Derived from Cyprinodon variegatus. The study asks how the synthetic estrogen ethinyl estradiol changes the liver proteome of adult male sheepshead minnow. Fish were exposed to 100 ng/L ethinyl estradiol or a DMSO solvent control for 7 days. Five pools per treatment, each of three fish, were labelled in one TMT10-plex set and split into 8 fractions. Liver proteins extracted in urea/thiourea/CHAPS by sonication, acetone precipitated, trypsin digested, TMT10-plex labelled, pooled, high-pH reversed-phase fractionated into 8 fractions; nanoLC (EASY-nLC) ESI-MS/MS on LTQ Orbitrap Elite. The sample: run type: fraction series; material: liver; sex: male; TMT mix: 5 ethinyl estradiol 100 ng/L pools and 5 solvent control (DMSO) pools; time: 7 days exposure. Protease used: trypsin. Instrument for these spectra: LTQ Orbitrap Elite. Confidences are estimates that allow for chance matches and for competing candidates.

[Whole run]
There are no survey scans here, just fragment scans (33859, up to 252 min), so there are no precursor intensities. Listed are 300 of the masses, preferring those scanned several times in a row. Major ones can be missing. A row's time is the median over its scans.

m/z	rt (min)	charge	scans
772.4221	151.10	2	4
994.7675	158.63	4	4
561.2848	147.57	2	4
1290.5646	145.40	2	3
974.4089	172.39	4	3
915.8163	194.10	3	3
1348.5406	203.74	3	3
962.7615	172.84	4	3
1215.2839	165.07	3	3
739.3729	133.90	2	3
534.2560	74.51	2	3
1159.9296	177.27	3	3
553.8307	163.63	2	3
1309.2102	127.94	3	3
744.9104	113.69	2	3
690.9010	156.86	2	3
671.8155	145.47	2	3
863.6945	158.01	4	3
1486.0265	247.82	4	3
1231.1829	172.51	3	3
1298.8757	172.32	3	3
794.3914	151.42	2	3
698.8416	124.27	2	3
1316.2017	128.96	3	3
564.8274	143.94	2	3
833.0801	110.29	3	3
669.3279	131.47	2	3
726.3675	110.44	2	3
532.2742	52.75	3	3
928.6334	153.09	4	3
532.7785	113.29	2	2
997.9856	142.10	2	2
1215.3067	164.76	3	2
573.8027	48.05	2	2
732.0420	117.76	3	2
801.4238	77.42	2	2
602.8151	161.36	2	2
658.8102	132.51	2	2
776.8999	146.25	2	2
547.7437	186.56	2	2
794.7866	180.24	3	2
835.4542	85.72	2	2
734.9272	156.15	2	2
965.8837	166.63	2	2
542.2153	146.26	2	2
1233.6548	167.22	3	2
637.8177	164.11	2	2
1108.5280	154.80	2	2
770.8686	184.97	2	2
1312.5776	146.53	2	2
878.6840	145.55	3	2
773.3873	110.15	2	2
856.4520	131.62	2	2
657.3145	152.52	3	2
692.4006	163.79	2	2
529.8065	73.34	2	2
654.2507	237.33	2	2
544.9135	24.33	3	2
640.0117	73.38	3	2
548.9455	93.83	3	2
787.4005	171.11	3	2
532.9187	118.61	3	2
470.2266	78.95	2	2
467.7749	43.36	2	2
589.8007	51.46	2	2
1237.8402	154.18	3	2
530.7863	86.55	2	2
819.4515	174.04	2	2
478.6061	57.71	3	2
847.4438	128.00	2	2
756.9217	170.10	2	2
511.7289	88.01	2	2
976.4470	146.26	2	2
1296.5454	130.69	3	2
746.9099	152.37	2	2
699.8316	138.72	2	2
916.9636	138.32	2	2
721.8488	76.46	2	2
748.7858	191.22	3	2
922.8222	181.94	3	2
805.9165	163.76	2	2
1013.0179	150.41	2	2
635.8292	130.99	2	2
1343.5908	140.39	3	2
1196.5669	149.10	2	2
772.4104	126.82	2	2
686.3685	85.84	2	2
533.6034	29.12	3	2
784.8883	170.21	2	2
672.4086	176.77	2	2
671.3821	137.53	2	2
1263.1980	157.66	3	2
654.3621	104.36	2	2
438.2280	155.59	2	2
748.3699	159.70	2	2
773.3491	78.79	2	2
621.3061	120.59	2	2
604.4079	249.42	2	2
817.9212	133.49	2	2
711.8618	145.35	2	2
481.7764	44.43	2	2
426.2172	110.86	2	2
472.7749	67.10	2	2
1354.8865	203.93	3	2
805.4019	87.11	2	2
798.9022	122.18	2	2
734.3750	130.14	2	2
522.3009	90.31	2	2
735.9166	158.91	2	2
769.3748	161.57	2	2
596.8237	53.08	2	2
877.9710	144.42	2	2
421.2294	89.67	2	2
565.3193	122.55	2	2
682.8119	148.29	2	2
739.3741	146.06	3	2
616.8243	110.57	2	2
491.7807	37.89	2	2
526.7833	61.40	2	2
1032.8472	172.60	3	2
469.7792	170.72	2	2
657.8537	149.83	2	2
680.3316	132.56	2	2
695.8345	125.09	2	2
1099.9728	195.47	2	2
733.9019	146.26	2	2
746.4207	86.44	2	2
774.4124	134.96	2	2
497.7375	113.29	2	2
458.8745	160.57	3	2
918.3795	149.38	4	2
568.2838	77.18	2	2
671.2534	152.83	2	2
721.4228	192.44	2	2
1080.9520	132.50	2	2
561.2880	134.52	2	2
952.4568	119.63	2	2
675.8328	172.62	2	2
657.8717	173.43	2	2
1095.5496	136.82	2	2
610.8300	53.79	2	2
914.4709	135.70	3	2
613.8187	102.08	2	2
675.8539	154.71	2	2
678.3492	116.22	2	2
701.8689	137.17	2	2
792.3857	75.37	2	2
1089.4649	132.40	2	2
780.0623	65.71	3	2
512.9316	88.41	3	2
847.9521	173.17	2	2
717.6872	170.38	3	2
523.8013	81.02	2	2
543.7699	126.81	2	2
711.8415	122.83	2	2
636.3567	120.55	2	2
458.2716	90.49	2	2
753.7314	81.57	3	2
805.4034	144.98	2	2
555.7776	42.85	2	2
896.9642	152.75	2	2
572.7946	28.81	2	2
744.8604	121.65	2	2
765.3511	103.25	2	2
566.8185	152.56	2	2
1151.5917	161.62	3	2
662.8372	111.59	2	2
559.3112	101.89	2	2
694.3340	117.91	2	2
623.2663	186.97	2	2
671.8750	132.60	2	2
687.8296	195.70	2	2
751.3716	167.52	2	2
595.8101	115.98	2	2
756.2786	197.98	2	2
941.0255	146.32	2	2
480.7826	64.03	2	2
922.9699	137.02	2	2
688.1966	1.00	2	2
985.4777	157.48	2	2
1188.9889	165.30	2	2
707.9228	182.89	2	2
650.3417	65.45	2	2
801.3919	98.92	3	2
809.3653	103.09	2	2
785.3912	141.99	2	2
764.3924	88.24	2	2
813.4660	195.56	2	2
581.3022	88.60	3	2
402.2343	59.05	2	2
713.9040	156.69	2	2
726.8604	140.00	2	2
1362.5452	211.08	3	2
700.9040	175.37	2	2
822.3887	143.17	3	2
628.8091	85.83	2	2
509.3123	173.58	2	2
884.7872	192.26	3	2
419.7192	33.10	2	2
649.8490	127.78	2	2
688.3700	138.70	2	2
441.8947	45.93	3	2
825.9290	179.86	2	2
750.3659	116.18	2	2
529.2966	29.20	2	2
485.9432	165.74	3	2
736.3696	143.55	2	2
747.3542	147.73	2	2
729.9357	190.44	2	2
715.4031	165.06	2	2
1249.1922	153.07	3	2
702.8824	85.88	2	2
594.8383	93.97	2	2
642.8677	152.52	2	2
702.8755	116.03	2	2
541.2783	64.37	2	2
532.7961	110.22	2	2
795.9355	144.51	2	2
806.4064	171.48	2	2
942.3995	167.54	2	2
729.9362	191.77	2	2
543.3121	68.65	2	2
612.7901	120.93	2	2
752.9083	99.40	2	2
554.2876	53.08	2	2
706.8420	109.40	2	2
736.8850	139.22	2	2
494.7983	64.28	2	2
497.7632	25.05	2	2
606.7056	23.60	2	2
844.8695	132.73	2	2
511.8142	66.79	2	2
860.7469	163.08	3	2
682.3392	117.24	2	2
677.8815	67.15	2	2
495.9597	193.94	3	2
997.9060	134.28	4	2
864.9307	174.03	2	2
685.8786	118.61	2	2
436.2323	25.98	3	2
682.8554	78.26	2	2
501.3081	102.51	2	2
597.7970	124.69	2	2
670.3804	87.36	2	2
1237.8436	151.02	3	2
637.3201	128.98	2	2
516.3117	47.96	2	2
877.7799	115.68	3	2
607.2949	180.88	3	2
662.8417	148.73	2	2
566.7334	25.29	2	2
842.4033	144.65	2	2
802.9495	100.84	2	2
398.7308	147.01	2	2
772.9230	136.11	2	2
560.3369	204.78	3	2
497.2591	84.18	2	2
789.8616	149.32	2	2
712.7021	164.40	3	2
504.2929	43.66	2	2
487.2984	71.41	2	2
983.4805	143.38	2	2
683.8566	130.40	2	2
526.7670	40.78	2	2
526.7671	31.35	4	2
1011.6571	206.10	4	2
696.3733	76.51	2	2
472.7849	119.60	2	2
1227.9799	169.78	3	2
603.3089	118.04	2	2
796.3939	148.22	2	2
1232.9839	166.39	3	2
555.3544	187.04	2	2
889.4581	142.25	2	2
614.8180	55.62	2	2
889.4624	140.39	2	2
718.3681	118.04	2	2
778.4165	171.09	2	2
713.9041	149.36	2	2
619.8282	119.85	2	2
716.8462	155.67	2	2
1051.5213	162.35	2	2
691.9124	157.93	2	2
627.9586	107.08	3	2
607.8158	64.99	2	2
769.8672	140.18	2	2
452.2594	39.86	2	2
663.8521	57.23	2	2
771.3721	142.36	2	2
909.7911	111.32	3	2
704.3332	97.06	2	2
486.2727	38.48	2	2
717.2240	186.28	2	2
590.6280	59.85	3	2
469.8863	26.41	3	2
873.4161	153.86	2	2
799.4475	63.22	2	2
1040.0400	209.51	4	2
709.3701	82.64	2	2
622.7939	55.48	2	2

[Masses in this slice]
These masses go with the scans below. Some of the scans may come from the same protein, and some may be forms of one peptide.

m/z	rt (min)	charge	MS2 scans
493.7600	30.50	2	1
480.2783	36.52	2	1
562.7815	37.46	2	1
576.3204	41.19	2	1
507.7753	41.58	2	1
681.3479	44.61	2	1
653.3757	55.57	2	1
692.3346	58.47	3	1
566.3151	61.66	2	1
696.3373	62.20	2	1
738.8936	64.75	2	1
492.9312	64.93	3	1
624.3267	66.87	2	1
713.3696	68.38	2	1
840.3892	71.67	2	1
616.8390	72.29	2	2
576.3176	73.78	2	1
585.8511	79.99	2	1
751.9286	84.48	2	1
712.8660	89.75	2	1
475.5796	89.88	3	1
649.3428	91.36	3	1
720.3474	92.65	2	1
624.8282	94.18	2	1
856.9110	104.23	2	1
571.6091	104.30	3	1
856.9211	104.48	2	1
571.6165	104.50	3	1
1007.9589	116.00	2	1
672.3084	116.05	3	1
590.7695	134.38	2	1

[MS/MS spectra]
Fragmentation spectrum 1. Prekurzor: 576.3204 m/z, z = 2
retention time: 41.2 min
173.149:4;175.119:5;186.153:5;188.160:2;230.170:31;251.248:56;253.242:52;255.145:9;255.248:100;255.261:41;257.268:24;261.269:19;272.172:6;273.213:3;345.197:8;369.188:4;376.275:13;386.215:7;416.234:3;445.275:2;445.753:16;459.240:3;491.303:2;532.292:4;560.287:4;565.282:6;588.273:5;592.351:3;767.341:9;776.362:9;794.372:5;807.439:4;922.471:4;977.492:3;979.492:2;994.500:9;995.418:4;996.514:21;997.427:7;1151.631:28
Explained peaks: none made
Likeliest peptide: no peptide assigned

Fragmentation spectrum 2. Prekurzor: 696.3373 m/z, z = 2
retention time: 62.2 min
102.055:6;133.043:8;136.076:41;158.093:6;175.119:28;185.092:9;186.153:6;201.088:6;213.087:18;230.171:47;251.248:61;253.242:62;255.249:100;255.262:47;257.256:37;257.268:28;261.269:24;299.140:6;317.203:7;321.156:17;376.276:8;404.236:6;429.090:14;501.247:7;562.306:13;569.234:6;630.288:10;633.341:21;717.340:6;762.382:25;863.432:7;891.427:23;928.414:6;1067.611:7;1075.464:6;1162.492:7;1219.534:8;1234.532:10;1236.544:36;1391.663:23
Explained peaks: 175.12: y1 +R | 501.25: y3 +YY | 630.29: y4 +E | 1075.46: y9 | 317.20: b1 +[+229.1629]-S | 404.24: b2 +S | 562.31: b4 +SA | 633.34: b5 +A | 762.38: b6 +E | 891.43: b7 +E | 158.09: y1-17 | 321.16: y2-17 | 863.43: a7 | 1391.66: precursor | 102.06: immonium E | 136.08: immonium Y | 230.17: intact tag
Likeliest peptide: [+229.1629]-SSSAAEEYYR (0.99)

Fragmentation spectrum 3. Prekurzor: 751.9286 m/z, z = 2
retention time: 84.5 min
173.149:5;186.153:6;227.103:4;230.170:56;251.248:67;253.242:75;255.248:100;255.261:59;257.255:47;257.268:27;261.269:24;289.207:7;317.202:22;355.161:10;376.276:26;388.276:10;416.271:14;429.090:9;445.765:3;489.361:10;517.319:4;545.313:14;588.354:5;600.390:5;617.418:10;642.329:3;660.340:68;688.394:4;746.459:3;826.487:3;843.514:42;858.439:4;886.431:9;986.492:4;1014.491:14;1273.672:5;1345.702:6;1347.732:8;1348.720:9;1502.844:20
Explained peaks: 376.28: y1 +K[+229.1629] | 489.36: y2 +I | 617.42: y3 +Q | 746.46: y4 +E | 843.51: y5 +P | 317.20: b1 +[+229.1629]-S | 416.27: b2 +V | 545.31: b3 +E | 660.34: b4 +D | 886.43: b6 +PE | 1014.49: b7 +Q | 600.39: y3-17 | 826.49: y5-17 | 642.33: b4-18 | 289.21: a1 | 388.28: a2 | 517.32: a3 | 858.44: a6 | 1502.84: precursor | 355.16: PEQ internal | 230.17: intact tag
Likeliest peptide: [+229.1629]-SVEDPEQIK[+229.1629] (0.99)

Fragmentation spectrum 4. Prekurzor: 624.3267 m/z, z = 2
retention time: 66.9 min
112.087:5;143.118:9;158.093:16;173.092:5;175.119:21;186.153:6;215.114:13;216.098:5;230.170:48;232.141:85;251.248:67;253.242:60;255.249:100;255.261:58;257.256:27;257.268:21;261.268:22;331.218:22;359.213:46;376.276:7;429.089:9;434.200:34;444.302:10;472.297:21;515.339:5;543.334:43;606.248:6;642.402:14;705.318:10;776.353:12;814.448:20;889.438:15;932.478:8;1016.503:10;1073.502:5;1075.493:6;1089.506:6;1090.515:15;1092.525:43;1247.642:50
Explained peaks: 175.12: y1 +R | 232.14: y2 +G | 434.20: y4 +SD | 606.25: y6 +GD | 705.32: y7 +V | 776.35: y8 +A | 889.44: y9 +I | 359.21: b1 +[+229.1629]-E | 472.30: b2 +I | 543.33: b3 +A | 642.40: b4 +V | 814.45: b6 +GD | 1016.50: b8 +SD | 158.09: y1-17 | 215.11: y2-17 | 331.22: a1 | 444.30: a2 | 515.34: a3 | 1247.64: precursor | 112.09: immonium R-17 | 230.17: intact tag
Likeliest peptide: [+229.1629]-EIAVGDSDGR (0.99)

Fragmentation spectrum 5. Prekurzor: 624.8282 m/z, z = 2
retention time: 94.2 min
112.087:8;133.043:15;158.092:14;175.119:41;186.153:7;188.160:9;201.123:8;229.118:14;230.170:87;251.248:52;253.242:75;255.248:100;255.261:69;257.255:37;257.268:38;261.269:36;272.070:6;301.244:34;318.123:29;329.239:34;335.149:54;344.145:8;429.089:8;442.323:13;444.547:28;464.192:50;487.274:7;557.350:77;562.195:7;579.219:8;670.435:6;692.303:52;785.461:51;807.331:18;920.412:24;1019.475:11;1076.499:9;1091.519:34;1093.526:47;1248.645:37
Explained peaks: 175.12: y1 +R | 335.15: y2 +C[+57.0215] | 464.19: y3 +E | 579.22: y4 +D | 692.30: y5 +I | 807.33: y6 +D | 920.41: y7 +I | 329.24: b1 +[+229.1629]-V | 442.32: b2 +I | 557.35: b3 +D | 670.44: b4 +I | 785.46: b5 +D | 158.09: y1-17 | 318.12: y2-17 | 562.20: y4-17 | 301.24: a1 | 1248.65: precursor | 201.12: ID-28 internal | 229.12: ID internal | 344.15: DID internal | 112.09: immonium R-17 | 133.04: immonium C(cam) | 230.17: intact tag
Likeliest peptide: [+229.1629]-VIDIDEC[+57.0215]R (0.99)

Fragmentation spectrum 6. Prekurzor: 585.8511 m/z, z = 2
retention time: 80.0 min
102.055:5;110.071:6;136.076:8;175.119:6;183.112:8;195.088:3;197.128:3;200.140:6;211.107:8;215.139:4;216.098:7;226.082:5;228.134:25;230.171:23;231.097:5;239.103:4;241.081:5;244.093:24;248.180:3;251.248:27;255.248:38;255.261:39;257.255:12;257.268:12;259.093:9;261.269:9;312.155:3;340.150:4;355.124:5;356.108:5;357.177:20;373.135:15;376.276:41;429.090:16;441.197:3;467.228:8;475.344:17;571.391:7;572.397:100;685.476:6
Explained peaks: 376.28: y1 +K[+229.1629] | 475.34: y2 +V | 572.40: y3 +P | 685.48: y4 +I | 228.13: b2 +IN | 357.18: b3 +E | 211.11: b2-17 | 340.15: b3-17 | 200.14: a2 | 197.13: PV internal | 216.10: NE-28 internal | 226.08: NE-18 internal | 231.10: EE-28 internal | 241.08: EE-18 internal | 244.09: NE internal | 259.09: EE internal | 355.12: NEE-18 internal | 373.14: NEE internal | 102.06: immonium E | 230.17: intact tag
Likeliest peptide: INEEIPVK[+229.1629] (0.99)

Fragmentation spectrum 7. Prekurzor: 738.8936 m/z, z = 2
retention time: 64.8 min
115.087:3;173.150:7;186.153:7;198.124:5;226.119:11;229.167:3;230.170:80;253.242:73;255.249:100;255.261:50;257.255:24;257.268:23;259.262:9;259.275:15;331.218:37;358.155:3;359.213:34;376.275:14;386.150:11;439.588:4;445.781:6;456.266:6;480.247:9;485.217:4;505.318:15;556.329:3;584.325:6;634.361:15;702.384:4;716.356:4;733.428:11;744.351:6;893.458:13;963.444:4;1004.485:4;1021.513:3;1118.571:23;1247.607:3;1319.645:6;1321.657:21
Explained peaks: 376.28: y1 +K[+229.1629] | 505.32: y2 +E | 634.36: y3 +E | 733.43: y4 +V | 893.46: y5 +C[+57.0215] | 1021.51: y6 +Q | 1118.57: y7 +P | 359.21: b1 +[+229.1629]-E | 456.27: b2 +P | 584.33: b3 +Q | 744.35: b4 +C[+57.0215] | 1004.49: y6-17 | 331.22: a1 | 556.33: a3 | 716.36: a4 | 386.15: PQC[+57.0215] internal | 485.22: PQC[+57.0215]V internal | 230.17: intact tag
Likeliest peptide: [+229.1629]-EPQC[+57.0215]VEEK[+229.1629] (0.99)

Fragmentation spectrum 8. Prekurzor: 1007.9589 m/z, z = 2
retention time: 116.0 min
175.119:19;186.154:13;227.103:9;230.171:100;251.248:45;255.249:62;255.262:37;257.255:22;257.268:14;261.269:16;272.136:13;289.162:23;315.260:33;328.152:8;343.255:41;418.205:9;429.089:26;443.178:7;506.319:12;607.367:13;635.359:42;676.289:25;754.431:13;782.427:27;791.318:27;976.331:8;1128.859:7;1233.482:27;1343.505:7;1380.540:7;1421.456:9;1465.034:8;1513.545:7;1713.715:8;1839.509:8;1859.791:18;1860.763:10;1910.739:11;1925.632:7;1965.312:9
Explained peaks: 175.12: y1 +R | 289.16: y2 +N | 418.21: y3 +E | 676.29: y5 +EE | 791.32: y6 +D | 1233.48: y10 | 1380.54: y11 +F | 343.26: b1 +[+229.1629]-I | 506.32: b2 +Y | 635.36: b3 +E | 782.43: b4 +F | 272.14: y2-17 | 315.26: a1 | 607.37: a3 | 754.43: a4 | 328.15: PET internal | 443.18: PETD internal | 230.17: intact tag
Likeliest peptide: [+229.1629]-IYEFPETDDEEENR (0.99)

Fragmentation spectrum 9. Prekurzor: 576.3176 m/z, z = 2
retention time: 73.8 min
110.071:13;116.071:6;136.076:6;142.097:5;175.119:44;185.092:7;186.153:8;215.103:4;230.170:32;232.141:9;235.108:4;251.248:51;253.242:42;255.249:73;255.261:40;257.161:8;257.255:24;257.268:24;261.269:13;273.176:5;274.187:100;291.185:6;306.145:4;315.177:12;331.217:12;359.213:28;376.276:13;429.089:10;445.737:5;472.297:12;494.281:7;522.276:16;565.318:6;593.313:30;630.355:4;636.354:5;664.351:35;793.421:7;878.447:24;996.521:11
Explained peaks: 175.12: y1 +R | 274.19: y2 +V | 630.36: y6 | 793.42: y7 +Y | 359.21: b1 +[+229.1629]-E | 522.28: b2 +Y | 593.31: b3 +A | 664.35: b4 +A | 878.45: b6 +VD | 257.16: y2-17 | 331.22: a1 | 494.28: a2 | 565.32: a3 | 636.35: a4 | 215.10: VD internal | 235.11: YA internal | 306.15: YAA internal | 136.08: immonium Y | 230.17: intact tag
Likeliest peptide: [+229.1629]-EYAAVDVR (0.85); or other (0.15)

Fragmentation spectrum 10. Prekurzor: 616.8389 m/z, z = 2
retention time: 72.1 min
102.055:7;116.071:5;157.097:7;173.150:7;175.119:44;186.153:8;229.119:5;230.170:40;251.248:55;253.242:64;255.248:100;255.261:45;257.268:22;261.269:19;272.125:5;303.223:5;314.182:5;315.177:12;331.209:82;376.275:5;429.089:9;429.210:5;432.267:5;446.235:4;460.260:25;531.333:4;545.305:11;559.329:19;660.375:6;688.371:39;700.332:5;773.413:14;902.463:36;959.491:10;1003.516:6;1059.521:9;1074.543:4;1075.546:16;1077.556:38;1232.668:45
Explained peaks: 175.12: y1 +R | 331.21: y3 +GV | 446.24: y4 +D | 545.31: y5 +V | 773.41: y7 +VE | 460.26: b2 +[+229.1629]-TE | 559.33: b3 +V | 688.37: b4 +E | 902.46: b6 +VD | 959.49: b7 +G | 314.18: y3-17 | 429.21: y4-17 | 303.22: a1 | 432.27: a2 | 531.33: a3 | 660.38: a4 | 1232.67: precursor | 272.13: VDG internal | 102.06: immonium E | 230.17: intact tag
Likeliest peptide: [+229.1629]-TEVEVDGVR (0.99)

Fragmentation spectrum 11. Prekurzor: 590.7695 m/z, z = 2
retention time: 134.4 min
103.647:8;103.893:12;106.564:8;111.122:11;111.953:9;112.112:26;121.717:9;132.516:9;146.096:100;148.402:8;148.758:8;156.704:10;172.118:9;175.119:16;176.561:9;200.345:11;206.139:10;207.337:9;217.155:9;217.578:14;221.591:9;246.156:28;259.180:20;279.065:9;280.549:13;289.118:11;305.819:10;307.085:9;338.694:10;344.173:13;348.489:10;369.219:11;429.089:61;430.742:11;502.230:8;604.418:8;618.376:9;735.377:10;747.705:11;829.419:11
Explained peaks: none made
Likeliest peptide: unidentified

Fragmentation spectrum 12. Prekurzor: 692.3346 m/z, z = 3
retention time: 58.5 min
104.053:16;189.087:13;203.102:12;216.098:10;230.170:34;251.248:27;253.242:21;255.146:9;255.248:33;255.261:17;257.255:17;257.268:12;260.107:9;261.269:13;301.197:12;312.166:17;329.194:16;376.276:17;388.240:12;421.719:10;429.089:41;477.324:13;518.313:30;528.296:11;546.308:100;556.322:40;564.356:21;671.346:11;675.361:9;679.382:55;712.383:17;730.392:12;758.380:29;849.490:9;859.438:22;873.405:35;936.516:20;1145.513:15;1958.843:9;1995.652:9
Explained peaks: 329.19: y3 +GPR | 556.32: y6 +GAV | 671.35: y7 +D | 758.38: y8 +S | 873.41: y9 +D | 1145.51: y12 +GSQ | 388.24: b2 +[+229.1629]-SA | 546.31: b4 +GT | 730.39: b6 +PS | 859.44: b7 +E | 255.15: y2-17 | 312.17: y3-17 | 528.30: b4-18 | 712.38: b6-18 | 518.31: a4 | 216.10: SQ internal | 230.17: intact tag
Likeliest peptide: [+229.1629]-SAGTPSEAGSQDSDGAVGPR (0.99)

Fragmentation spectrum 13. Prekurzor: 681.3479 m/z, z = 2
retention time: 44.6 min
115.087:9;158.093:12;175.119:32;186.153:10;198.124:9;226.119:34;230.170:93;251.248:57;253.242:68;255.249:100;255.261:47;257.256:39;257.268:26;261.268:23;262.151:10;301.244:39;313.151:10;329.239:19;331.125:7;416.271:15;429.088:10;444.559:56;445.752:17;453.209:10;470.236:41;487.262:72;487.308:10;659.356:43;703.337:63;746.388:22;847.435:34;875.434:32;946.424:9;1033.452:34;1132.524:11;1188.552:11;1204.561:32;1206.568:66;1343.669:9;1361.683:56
Explained peaks: 175.12: y1 +R | 262.15: y2 +S | 487.26: y4 +PQ | 703.34: y6 +SE | 946.42: y9 +AGD | 1033.45: y10 +S | 329.24: b1 +[+229.1629]-V | 416.27: b2 +S | 487.31: b3 +A | 659.36: b5 +GD | 746.39: b6 +S | 875.43: b7 +E | 158.09: y1-17 | 470.24: y4-17 | 301.24: a1 | 847.44: a7 | 1361.68: precursor | 313.15: PQS internal | 331.13: SAGD internal | 230.17: intact tag
Likeliest peptide: [+229.1629]-VSAGDSEPQSR (0.99)

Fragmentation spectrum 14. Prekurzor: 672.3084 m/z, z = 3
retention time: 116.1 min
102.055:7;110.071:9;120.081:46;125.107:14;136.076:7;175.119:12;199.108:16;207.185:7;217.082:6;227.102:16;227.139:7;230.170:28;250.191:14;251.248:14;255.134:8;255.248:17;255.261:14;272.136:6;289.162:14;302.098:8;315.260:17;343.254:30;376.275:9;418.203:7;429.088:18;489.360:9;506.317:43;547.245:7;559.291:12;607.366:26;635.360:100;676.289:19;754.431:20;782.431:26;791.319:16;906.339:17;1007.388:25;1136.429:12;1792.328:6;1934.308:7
The same neutral mass as scan 8, at another charge and at about the same time. Shared peaks include that scan's b2, b3, b4, y1, y2, y3, y5 and y6.
Explained peaks: 175.12: y1 +R | 289.16: y2 +N | 418.20: y3 +E | 547.25: y4 +E | 676.29: y5 +E | 791.32: y6 +D | 906.34: y7 +D | 1007.39: y8 +T | 1136.43: y9 +E | 343.25: b1 +[+229.1629]-I | 506.32: b2 +Y | 635.36: b3 +E | 782.43: b4 +F | 272.14: y2-17 | 315.26: a1 | 607.37: a3 | 754.43: a4 | 199.11: PE-28 internal | 217.08: TD internal | 227.10: PE internal | 102.06: immonium E | 120.08: immonium F | 136.08: immonium Y | 230.17: intact tag
Likeliest peptide: [+229.1629]-IYEFPETDDEEENR (0.99)

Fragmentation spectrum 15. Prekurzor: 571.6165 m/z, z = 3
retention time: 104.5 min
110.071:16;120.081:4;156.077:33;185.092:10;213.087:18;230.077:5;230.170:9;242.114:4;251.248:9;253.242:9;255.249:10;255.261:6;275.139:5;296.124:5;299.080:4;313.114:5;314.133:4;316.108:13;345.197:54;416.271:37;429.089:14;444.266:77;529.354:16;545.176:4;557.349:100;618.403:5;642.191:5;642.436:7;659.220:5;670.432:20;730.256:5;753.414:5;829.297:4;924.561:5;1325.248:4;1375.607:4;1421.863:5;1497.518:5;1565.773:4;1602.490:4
Explained peaks: 156.08: y1 +H | 316.11: y2 +C[+57.0215] | 545.18: y4 +DN | 659.22: y5 +N | 730.26: y6 +A | 345.20: b1 +[+229.1629]-D | 444.27: b2 +V | 557.35: b3 +L | 670.43: b4 +L | 642.19: y5-17 | 416.27: a2 | 529.35: a3 | 642.44: a4 | 185.09: PD-28 internal | 213.09: PD internal | 230.08: ND internal | 296.12: PDT-18 internal | 314.13: PDT internal | 110.07: immonium H | 230.17: intact tag
Likeliest peptide: [+229.1629]-DVLLPDTANDNC[+57.0215]H (0.90)

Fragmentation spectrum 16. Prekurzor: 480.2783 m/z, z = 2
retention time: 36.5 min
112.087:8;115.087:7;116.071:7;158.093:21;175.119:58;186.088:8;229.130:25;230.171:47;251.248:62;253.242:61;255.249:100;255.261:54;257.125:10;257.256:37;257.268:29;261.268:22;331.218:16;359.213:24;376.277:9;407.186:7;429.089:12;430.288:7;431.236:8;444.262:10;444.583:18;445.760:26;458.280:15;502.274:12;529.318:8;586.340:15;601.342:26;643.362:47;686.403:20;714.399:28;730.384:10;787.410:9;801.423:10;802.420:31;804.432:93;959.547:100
Explained peaks: 175.12: y1 +R | 431.24: y5 | 502.27: y6 +A | 601.34: y7 +V | 359.21: b1 +[+229.1629]-E | 458.28: b2 +V | 529.32: b3 +A | 586.34: b4 +G | 643.36: b5 +G | 714.40: b6 +A | 158.09: y1-17 | 229.13: y2-17 | 331.22: a1 | 430.29: a2 | 686.40: a6 | 959.55: precursor | 186.09: AGG internal | 257.13: AGGA internal | 112.09: immonium R-17 | 230.17: intact tag
Likeliest peptide: [+229.1629]-EVAGGAAR (0.99)

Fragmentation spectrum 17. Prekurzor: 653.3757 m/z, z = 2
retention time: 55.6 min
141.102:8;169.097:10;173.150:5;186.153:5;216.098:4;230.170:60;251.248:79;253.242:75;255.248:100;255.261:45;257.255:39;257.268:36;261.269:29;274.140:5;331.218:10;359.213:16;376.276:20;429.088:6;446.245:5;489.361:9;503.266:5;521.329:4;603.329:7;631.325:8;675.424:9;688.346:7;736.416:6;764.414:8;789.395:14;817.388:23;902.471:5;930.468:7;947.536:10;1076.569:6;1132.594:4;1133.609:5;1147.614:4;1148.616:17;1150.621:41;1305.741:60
Explained peaks: 376.28: y1 +K[+229.1629] | 489.36: y2 +I | 675.42: y4 +GE | 947.54: y7 +SGQ | 359.21: b1 +[+229.1629]-E | 446.25: b2 +S | 503.27: b3 +G | 631.33: b4 +Q | 688.35: b5 +G | 817.39: b6 +E | 930.47: b7 +I | 331.22: a1 | 603.33: a4 | 789.40: a6 | 1305.74: precursor | 230.17: intact tag
Likeliest peptide: [+229.1629]-ESGQGEIK[+229.1629] (0.99)

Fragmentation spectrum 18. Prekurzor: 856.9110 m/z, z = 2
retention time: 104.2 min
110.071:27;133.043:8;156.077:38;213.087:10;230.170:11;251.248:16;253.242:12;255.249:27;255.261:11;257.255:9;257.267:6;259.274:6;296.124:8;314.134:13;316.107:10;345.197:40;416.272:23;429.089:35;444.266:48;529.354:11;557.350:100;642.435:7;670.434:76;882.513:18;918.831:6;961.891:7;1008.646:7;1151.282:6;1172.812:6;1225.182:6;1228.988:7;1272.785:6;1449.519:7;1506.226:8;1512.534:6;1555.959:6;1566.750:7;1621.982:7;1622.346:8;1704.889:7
Same neutral mass as scan 15, in a different charge state and at about the same time. Shared peaks include that scan's b1, b2, b3, b4, y1 and y2.
Explained peaks: 156.08: y1 +H | 316.11: y2 +C[+57.0215] | 345.20: b1 +[+229.1629]-D | 444.27: b2 +V | 557.35: b3 +L | 670.43: b4 +L | 882.51: b6 +PD | 416.27: a2 | 529.35: a3 | 642.44: a4 | 213.09: PD internal | 296.12: PDT-18 internal | 314.13: PDT internal | 110.07: immonium H | 133.04: immonium C(cam) | 230.17: intact tag
Likeliest peptide: [+229.1629]-DVLLPDTANDNC[+57.0215]H (0.99)

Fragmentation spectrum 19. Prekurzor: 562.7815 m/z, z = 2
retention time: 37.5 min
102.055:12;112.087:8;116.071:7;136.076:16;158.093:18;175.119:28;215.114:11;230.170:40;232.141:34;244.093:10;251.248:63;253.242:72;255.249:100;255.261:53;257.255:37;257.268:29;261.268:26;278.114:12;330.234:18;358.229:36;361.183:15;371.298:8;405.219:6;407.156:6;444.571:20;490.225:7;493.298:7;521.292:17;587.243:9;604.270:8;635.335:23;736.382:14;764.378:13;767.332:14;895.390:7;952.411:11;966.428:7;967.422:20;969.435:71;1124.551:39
Explained peaks: 175.12: y1 +R | 232.14: y2 +G | 361.18: y3 +E | 490.23: y4 +E | 604.27: y5 +N | 767.33: y6 +Y | 358.23: b1 +[+229.1629]-Q | 521.29: b2 +Y | 635.34: b3 +N | 764.38: b4 +E | 158.09: y1-17 | 215.11: y2-17 | 587.24: y5-17 | 330.23: a1 | 493.30: a2 | 736.38: a4 | 1124.55: precursor | 407.16: YNE internal | 102.06: immonium E | 112.09: immonium R-17 | 136.08: immonium Y | 230.17: intact tag
Likeliest peptide: [+229.1629]-QYNEEGR (0.99)

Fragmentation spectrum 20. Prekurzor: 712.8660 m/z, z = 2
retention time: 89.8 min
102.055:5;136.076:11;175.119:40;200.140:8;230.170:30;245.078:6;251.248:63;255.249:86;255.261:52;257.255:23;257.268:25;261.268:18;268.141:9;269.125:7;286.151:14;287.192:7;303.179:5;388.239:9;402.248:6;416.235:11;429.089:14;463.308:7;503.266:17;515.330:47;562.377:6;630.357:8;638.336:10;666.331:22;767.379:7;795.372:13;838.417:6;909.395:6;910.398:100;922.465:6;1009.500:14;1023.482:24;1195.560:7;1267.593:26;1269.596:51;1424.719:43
Explained peaks: 175.12: y1 +R | 303.18: y2 +Q | 402.25: y3 +V | 515.33: y4 +L | 630.36: y5 +D | 922.47: y7 +YE | 1009.50: y8 +S | 287.19: b1 +[+229.1629]-G | 416.24: b2 +E | 503.27: b3 +S | 666.33: b4 +Y | 795.37: b5 +E | 910.40: b6 +D | 1023.48: b7 +L | 286.15: y2-17 | 388.24: a2 | 638.34: a4 | 767.38: a5 | 1424.72: precursor | 245.08: ED internal | 102.06: immonium E | 136.08: immonium Y | 230.17: intact tag
Likeliest peptide: [+229.1629]-GESYEDLVQR (0.99)

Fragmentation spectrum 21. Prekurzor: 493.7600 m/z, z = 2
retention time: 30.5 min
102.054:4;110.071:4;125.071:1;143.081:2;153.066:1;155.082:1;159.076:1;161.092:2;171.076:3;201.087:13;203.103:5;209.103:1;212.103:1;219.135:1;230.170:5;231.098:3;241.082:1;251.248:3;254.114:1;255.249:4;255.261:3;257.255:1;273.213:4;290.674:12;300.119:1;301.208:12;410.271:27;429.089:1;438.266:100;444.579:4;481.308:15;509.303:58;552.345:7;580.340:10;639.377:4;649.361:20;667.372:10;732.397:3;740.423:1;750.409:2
Explained peaks: 301.21: b1 +[+229.1629]-A | 438.27: b2 +H | 509.30: b3 +A | 580.34: b4 +A | 290.67: b4(2+) | 667.37: b5 +S | 201.09: y2-18 | 649.36: b5-18 | 750.41: b6-18 | 273.21: a1 | 410.27: a2 | 481.31: a3 | 552.35: a4 | 639.38: a5 | 143.08: AA internal | 159.08: AS internal | 203.10: TE-28 internal | 209.10: HA internal | 231.10: TE internal | 102.05: immonium E | 110.07: immonium H | 230.17: intact tag
Likeliest peptide: [+229.1629]-AHAASTEA (0.40); or other (0.60)

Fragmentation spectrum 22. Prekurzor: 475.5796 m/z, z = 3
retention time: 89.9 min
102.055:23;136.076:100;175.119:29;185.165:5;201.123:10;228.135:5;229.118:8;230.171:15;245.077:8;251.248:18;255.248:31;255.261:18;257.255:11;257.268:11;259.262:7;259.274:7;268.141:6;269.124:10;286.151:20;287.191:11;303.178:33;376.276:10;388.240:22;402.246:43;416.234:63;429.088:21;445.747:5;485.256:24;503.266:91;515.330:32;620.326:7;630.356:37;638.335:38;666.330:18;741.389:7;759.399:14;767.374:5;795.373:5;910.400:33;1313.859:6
Same neutral mass as scan 20, at another charge and at about the same time. The peaks in common include scan 20's b4, b5, b6, y1, y2, y3, y4 and y5.
Explained peaks: 175.12: y1 +R | 303.18: y2 +Q | 402.25: y3 +V | 515.33: y4 +L | 630.36: y5 +D | 759.40: y6 +E | 287.19: b1 +[+229.1629]-G | 416.23: b2 +E | 503.27: b3 +S | 666.33: b4 +Y | 795.37: b5 +E | 910.40: b6 +D | 286.15: y2-17 | 741.39: y6-18 | 485.26: b3-18 | 388.24: a2 | 638.34: a4 | 767.37: a5 | 201.12: DL-28 internal | 228.14: VQ internal | 229.12: DL internal | 245.08: ED internal | 102.06: immonium E | 136.08: immonium Y | 230.17: intact tag
Likeliest peptide: [+229.1629]-GESYEDLVQR (0.99)

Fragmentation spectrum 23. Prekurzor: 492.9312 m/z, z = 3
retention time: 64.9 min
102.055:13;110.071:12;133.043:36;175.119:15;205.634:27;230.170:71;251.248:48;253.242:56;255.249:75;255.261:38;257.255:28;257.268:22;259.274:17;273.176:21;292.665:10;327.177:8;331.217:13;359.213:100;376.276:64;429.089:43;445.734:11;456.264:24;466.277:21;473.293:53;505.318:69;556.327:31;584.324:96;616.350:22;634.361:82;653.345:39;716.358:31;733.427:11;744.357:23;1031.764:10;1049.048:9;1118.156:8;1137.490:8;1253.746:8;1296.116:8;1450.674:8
Same neutral mass as scan 7, at another charge and at about the same time. The peaks in common include scan 7's b1, b2, b3, b4, y1, y2, y3 and y4.
Explained peaks: 376.28: y1 +K[+229.1629] | 505.32: y2 +E | 634.36: y3 +E | 733.43: y4 +V | 359.21: b1 +[+229.1629]-E | 456.26: b2 +P | 584.32: b3 +Q | 744.36: b4 +C[+57.0215] | 616.35: y3-18 | 331.22: a1 | 556.33: a3 | 716.36: a4 | 102.06: immonium E | 133.04: immonium C(cam) | 230.17: intact tag
Likeliest peptide: [+229.1629]-EPQC[+57.0215]VEEK[+229.1629] (0.99)

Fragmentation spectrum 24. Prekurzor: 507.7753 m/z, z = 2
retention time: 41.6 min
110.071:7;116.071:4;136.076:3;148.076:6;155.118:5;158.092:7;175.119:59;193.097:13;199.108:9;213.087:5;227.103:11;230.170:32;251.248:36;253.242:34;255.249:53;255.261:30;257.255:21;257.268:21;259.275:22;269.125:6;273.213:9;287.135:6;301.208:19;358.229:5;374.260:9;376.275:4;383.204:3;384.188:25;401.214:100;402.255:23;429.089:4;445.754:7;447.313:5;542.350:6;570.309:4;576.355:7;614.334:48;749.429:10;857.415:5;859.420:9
Explained peaks: none made
Likeliest peptide: unidentified

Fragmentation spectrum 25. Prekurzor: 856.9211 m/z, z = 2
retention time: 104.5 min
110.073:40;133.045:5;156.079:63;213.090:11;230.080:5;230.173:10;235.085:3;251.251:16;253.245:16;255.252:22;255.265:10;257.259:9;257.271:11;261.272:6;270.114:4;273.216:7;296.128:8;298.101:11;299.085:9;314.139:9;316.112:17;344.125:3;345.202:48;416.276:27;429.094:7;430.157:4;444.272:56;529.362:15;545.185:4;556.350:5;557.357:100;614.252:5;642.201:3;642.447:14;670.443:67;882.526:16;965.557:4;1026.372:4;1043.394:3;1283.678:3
The same neutral mass as scan 15, in a different charge state and at about the same time. Recurring here: scan 15's b1, b2, b3, b4, y1, y2 and y4.
Explained peaks: 156.08: y1 +H | 316.11: y2 +C[+57.0215] | 430.16: y3 +N | 545.19: y4 +D | 1043.39: y9 | 345.20: b1 +[+229.1629]-D | 444.27: b2 +V | 557.36: b3 +L | 670.44: b4 +L | 882.53: b6 +PD | 1283.68: b10 | 298.10: y2-18 | 642.20: y5-17 | 1026.37: y9-17 | 965.56: b7-18 | 416.28: a2 | 529.36: a3 | 642.45: a4 | 213.09: PD internal | 230.08: ND internal | 296.13: PDT-18 internal | 314.14: PDT internal | 344.13: NDN internal | 614.25: PDTAND internal | 110.07: immonium H | 133.05: immonium C(cam) | 230.17: intact tag
Likeliest peptide: [+229.1629]-DVLLPDTANDNC[+57.0215]H (0.90)

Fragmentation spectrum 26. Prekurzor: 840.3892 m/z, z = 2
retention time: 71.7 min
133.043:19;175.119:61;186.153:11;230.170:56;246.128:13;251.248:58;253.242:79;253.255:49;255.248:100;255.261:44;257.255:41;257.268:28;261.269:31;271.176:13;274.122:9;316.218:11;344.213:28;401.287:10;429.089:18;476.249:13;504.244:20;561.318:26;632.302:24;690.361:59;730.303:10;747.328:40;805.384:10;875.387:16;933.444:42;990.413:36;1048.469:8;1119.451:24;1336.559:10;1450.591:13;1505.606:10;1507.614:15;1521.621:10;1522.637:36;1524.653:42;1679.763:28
Explained peaks: 175.12: y1 +R | 401.29: y3 +LI | 561.32: y4 +C[+57.0215] | 690.36: y5 +E | 805.38: y6 +D | 933.44: y7 +Q | 1048.47: y8 +D | 1336.56: y10 +C[+57.0215]Q | 344.21: b1 +[+229.1629]-N | 504.24: b2 +C[+57.0215] | 632.30: b3 +Q | 747.33: b4 +D | 875.39: b5 +Q | 990.41: b6 +D | 1119.45: b7 +E | 271.18: y2-17 | 730.30: b4-17 | 316.22: a1 | 476.25: a2 | 1679.76: precursor | 133.04: immonium C(cam) | 230.17: intact tag
Likeliest peptide: [+229.1629]-NC[+57.0215]QDQDEC[+57.0215]LIR (0.99)

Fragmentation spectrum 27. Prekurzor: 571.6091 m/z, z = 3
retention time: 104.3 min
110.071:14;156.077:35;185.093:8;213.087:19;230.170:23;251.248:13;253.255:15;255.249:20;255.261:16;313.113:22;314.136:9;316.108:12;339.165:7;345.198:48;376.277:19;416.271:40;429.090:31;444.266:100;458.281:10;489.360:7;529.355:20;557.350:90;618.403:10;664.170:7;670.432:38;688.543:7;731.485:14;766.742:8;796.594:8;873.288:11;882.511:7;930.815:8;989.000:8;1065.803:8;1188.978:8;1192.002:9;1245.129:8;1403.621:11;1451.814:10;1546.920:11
The same neutral mass as scan 18, in a different charge state and at about the same time. The peaks in common include scan 18's b1, b2, b3, b4, b6, y1 and y2.
Explained peaks: 156.08: y1 +H | 316.11: y2 +C[+57.0215] | 345.20: b1 +[+229.1629]-D | 444.27: b2 +V | 557.35: b3 +L | 670.43: b4 +L | 882.51: b6 +PD | 416.27: a2 | 529.36: a3 | 185.09: PD-28 internal | 213.09: PD internal | 314.14: PDT internal | 110.07: immonium H | 230.17: intact tag
Likeliest peptide: [+229.1629]-DVLLPDTANDNC[+57.0215]H (0.99)

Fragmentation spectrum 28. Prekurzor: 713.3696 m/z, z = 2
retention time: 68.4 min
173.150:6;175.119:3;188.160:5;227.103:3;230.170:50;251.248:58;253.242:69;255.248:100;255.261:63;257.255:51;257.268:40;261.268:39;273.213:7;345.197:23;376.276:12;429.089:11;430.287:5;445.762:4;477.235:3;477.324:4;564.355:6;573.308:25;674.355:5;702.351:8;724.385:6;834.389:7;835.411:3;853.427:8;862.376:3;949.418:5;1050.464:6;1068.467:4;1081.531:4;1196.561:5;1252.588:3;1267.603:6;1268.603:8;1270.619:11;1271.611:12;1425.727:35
Explained peaks: 376.28: y1 +K[+229.1629] | 477.32: y2 +T | 564.36: y3 +S | 724.39: y4 +C[+57.0215] | 853.43: y5 +E | 1081.53: y7 +LD | 345.20: b1 +[+229.1629]-D | 573.31: b3 +LD | 702.35: b4 +E | 862.38: b5 +C[+57.0215] | 949.42: b6 +S | 1050.46: b7 +T | 835.41: y5-18 | 430.29: a2 | 674.36: a4 | 834.39: a5 | 1425.73: precursor | 230.17: intact tag
Likeliest peptide: [+229.1629]-DLDEC[+57.0215]STK[+229.1629] (0.99)

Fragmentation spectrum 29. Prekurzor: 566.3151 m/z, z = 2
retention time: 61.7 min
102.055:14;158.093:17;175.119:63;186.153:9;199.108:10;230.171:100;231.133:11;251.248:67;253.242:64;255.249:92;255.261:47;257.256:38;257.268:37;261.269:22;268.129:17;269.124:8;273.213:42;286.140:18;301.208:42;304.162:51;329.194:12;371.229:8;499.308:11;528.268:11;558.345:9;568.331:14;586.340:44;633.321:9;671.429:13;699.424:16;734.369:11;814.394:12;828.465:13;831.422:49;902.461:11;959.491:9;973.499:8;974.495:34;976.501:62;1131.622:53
Explained peaks: 175.12: y1 +R | 304.16: y2 +E | 633.32: y5 +SLE | 734.37: y6 +T | 831.42: y7 +P | 301.21: b1 +[+229.1629]-A | 499.31: b3 +PT | 586.34: b4 +S | 699.42: b5 +L | 828.47: b6 +E | 158.09: y1-17 | 814.39: y7-17 | 568.33: b4-18 | 273.21: a1 | 558.35: a4 | 671.43: a5 | 1131.62: precursor | 268.13: PTS-18 internal | 286.14: PTS internal | 528.27: PTSLE internal | 102.06: immonium E | 230.17: intact tag
Likeliest peptide: [+229.1629]-APTSLEER (0.99)

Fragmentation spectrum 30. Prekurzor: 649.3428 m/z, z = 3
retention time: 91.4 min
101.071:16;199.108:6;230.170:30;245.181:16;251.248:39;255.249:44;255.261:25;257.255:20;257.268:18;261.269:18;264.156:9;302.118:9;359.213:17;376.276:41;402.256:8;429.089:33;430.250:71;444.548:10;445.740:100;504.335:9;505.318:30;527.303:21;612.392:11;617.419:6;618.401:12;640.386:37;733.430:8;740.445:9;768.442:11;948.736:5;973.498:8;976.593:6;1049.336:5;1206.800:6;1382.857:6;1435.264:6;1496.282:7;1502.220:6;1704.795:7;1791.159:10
Explained peaks: 376.28: y1 +K[+229.1629] | 505.32: y2 +E | 618.40: y3 +L | 733.43: y4 +D | 359.21: b1 +[+229.1629]-E | 430.25: b2 +A | 527.30: b3 +P | 640.39: b4 +I | 768.44: b5 +Q | 402.26: a2 | 612.39: a4 | 740.45: a5 | 101.07: immonium Q | 230.17: intact tag
Likeliest peptide: [+229.1629]-EAPIQQDDSDLEK[+229.1629] (0.99)

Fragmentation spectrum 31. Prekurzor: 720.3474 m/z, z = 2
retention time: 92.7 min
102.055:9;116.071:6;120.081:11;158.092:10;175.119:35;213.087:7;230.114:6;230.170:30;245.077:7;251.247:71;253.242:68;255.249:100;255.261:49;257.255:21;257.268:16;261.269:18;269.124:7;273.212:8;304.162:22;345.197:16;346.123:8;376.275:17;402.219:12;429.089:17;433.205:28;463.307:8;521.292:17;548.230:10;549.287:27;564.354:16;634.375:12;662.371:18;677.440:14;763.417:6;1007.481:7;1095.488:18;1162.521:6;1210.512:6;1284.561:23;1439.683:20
Explained peaks: 175.12: y1 +R | 304.16: y2 +E | 433.21: y3 +E | 548.23: y4 +D | 1095.49: y9 | 345.20: b1 +[+229.1629]-D | 402.22: b2 +G | 549.29: b3 +F | 662.37: b4 +L | 763.42: b5 +T | 1007.48: b7 +ED | 158.09: y1-17 | 521.29: a3 | 634.38: a4 | 1439.68: precursor | 346.12: TED internal | 102.06: immonium E | 120.08: immonium F | 230.17: intact tag
Likeliest peptide: [+229.1629]-DGFLTEDEER (0.99)

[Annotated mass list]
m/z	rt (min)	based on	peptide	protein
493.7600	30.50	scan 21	[+229.1629]-AHAASTEA (only a guess)	Solute carrier family 26 member 5 (A0A3Q2G8W5), if the peptide is right
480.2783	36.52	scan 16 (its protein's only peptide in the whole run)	[+229.1629]-EVAGGAAR	C-terminal binding protein 1 (A0A3Q2EEX3) (rests on one peptide)
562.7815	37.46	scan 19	[+229.1629]-QYNEEGR	Heterogeneous nuclear ribonucleoprotein U like 1 (A0A3Q2GG10)
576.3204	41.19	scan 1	unknown	-
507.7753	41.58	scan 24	unknown	-
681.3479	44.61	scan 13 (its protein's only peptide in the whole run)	[+229.1629]-VSAGDSEPQSR	Aminopeptidase like 1 (A0A3Q2DV42) (rests on one peptide)
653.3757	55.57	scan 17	[+229.1629]-ESGQGEIK[+229.1629]	Signal recognition particle subunit SRP72 (A0A3Q2G8N8)
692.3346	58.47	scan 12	[+229.1629]-SAGTPSEAGSQDSDGAVGPR	Dynein cytoplasmic 1 intermediate chain 2 (A0A3Q2DFL3)
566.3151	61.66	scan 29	[+229.1629]-APTSLEER	Indoleamine 2,3-dioxygenase 1 (A0A3Q2CRU4)
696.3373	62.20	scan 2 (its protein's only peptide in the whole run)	[+229.1629]-SSSAAEEYYR	Nuclear receptor coactivator 5 (A0A3Q2E4F9) (rests on one peptide)
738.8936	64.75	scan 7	[+229.1629]-EPQC[+57.0215]VEEK[+229.1629]	Sushi domain-containing protein (A0A3Q2FN06)
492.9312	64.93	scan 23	[+229.1629]-EPQC[+57.0215]VEEK[+229.1629]	Sushi domain-containing protein (A0A3Q2FN06)
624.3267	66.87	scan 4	[+229.1629]-EIAVGDSDGR	Dynein cytoplasmic 1 intermediate chain 2 (A0A3Q2DFL3)
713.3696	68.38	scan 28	[+229.1629]-DLDEC[+57.0215]STK[+229.1629]	Fibrillin-1 (A0A3Q2E0A0)
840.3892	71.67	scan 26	[+229.1629]-NC[+57.0215]QDQDEC[+57.0215]LIR	Fibrillin-1 (A0A3Q2E0A0)
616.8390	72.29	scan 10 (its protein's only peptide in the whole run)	[+229.1629]-TEVEVDGVR	Acyl-CoA dehydrogenase family, member 9 (A0A3Q2FE25) (rests on one peptide)
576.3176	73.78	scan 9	[+229.1629]-EYAAVDVR	Solute carrier family 26 member 5 (A0A3Q2G8W5)
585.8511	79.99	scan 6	INEEIPVK[+229.1629]	Heterogeneous nuclear ribonucleoprotein U like 1 (A0A3Q2GG10)
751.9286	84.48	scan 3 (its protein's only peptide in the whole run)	[+229.1629]-SVEDPEQIK[+229.1629]	LYR motif containing 5b (A0A3Q2E1R8) (rests on one peptide)
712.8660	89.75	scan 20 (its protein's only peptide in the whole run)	[+229.1629]-GESYEDLVQR	6-phosphofructo-2-kinase/fructose-2,6-bisphosphatase-like (A0A3Q2DUV8) (rests on one peptide)
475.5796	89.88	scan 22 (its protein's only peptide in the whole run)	[+229.1629]-GESYEDLVQR	6-phosphofructo-2-kinase/fructose-2,6-bisphosphatase-like (A0A3Q2DUV8) (rests on one peptide)
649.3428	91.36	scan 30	[+229.1629]-EAPIQQDDSDLEK[+229.1629]	Dynein cytoplasmic 1 intermediate chain 2 (A0A3Q2DFL3)
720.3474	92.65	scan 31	[+229.1629]-DGFLTEDEER	Sushi domain-containing protein (A0A3Q2FN06)
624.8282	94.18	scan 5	[+229.1629]-VIDIDEC[+57.0215]R	Fibrillin-1 (A0A3Q2E0A0)
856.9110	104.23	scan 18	[+229.1629]-DVLLPDTANDNC[+57.0215]H	Indoleamine 2,3-dioxygenase 1 (A0A3Q2CRU4)
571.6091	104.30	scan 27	[+229.1629]-DVLLPDTANDNC[+57.0215]H	Indoleamine 2,3-dioxygenase 1 (A0A3Q2CRU4)
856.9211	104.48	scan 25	[+229.1629]-DVLLPDTANDNC[+57.0215]H	Indoleamine 2,3-dioxygenase 1 (A0A3Q2CRU4)
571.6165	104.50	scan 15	[+229.1629]-DVLLPDTANDNC[+57.0215]H	Indoleamine 2,3-dioxygenase 1 (A0A3Q2CRU4)
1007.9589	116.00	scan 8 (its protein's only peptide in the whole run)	[+229.1629]-IYEFPETDDEEENR	Septin (A0A3Q2E5Y3) (rests on one peptide)
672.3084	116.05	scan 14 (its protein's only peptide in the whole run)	[+229.1629]-IYEFPETDDEEENR	Septin (A0A3Q2E5Y3) (rests on one peptide)
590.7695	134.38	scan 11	unknown	-

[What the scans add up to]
- Scans 4, 12 and 30: 3 peptides of Dynein cytoplasmic 1 intermediate chain 2 (A0A3Q2DFL3). These scans cover residues 41-53, 84-103 and 552-561 of its 606 residues.
- Scans 5, 26 and 28: 3 peptides of Fibrillin-1 (A0A3Q2E0A0). These scans cover residues 553-563, 1747-1754 and 2456-2463 of its 2829 residues.
- Scans 6 and 19: 2 peptides of Heterogeneous nuclear ribonucleoprotein U like 1 (A0A3Q2GG10). These scans cover residues 179-186 and 509-515 of its 717 residues.
- Scans 7, 23 and 31: 2 peptides of Sushi domain-containing protein (A0A3Q2FN06). These scans cover residues 72-79 and 174-183 of its 329 residues.
- Scans 15, 18, 25, 27 and 29: 2 peptides of Indoleamine 2,3-dioxygenase 1 (A0A3Q2CRU4). These scans cover residues 378-385 and 405-417 of its 417 residues.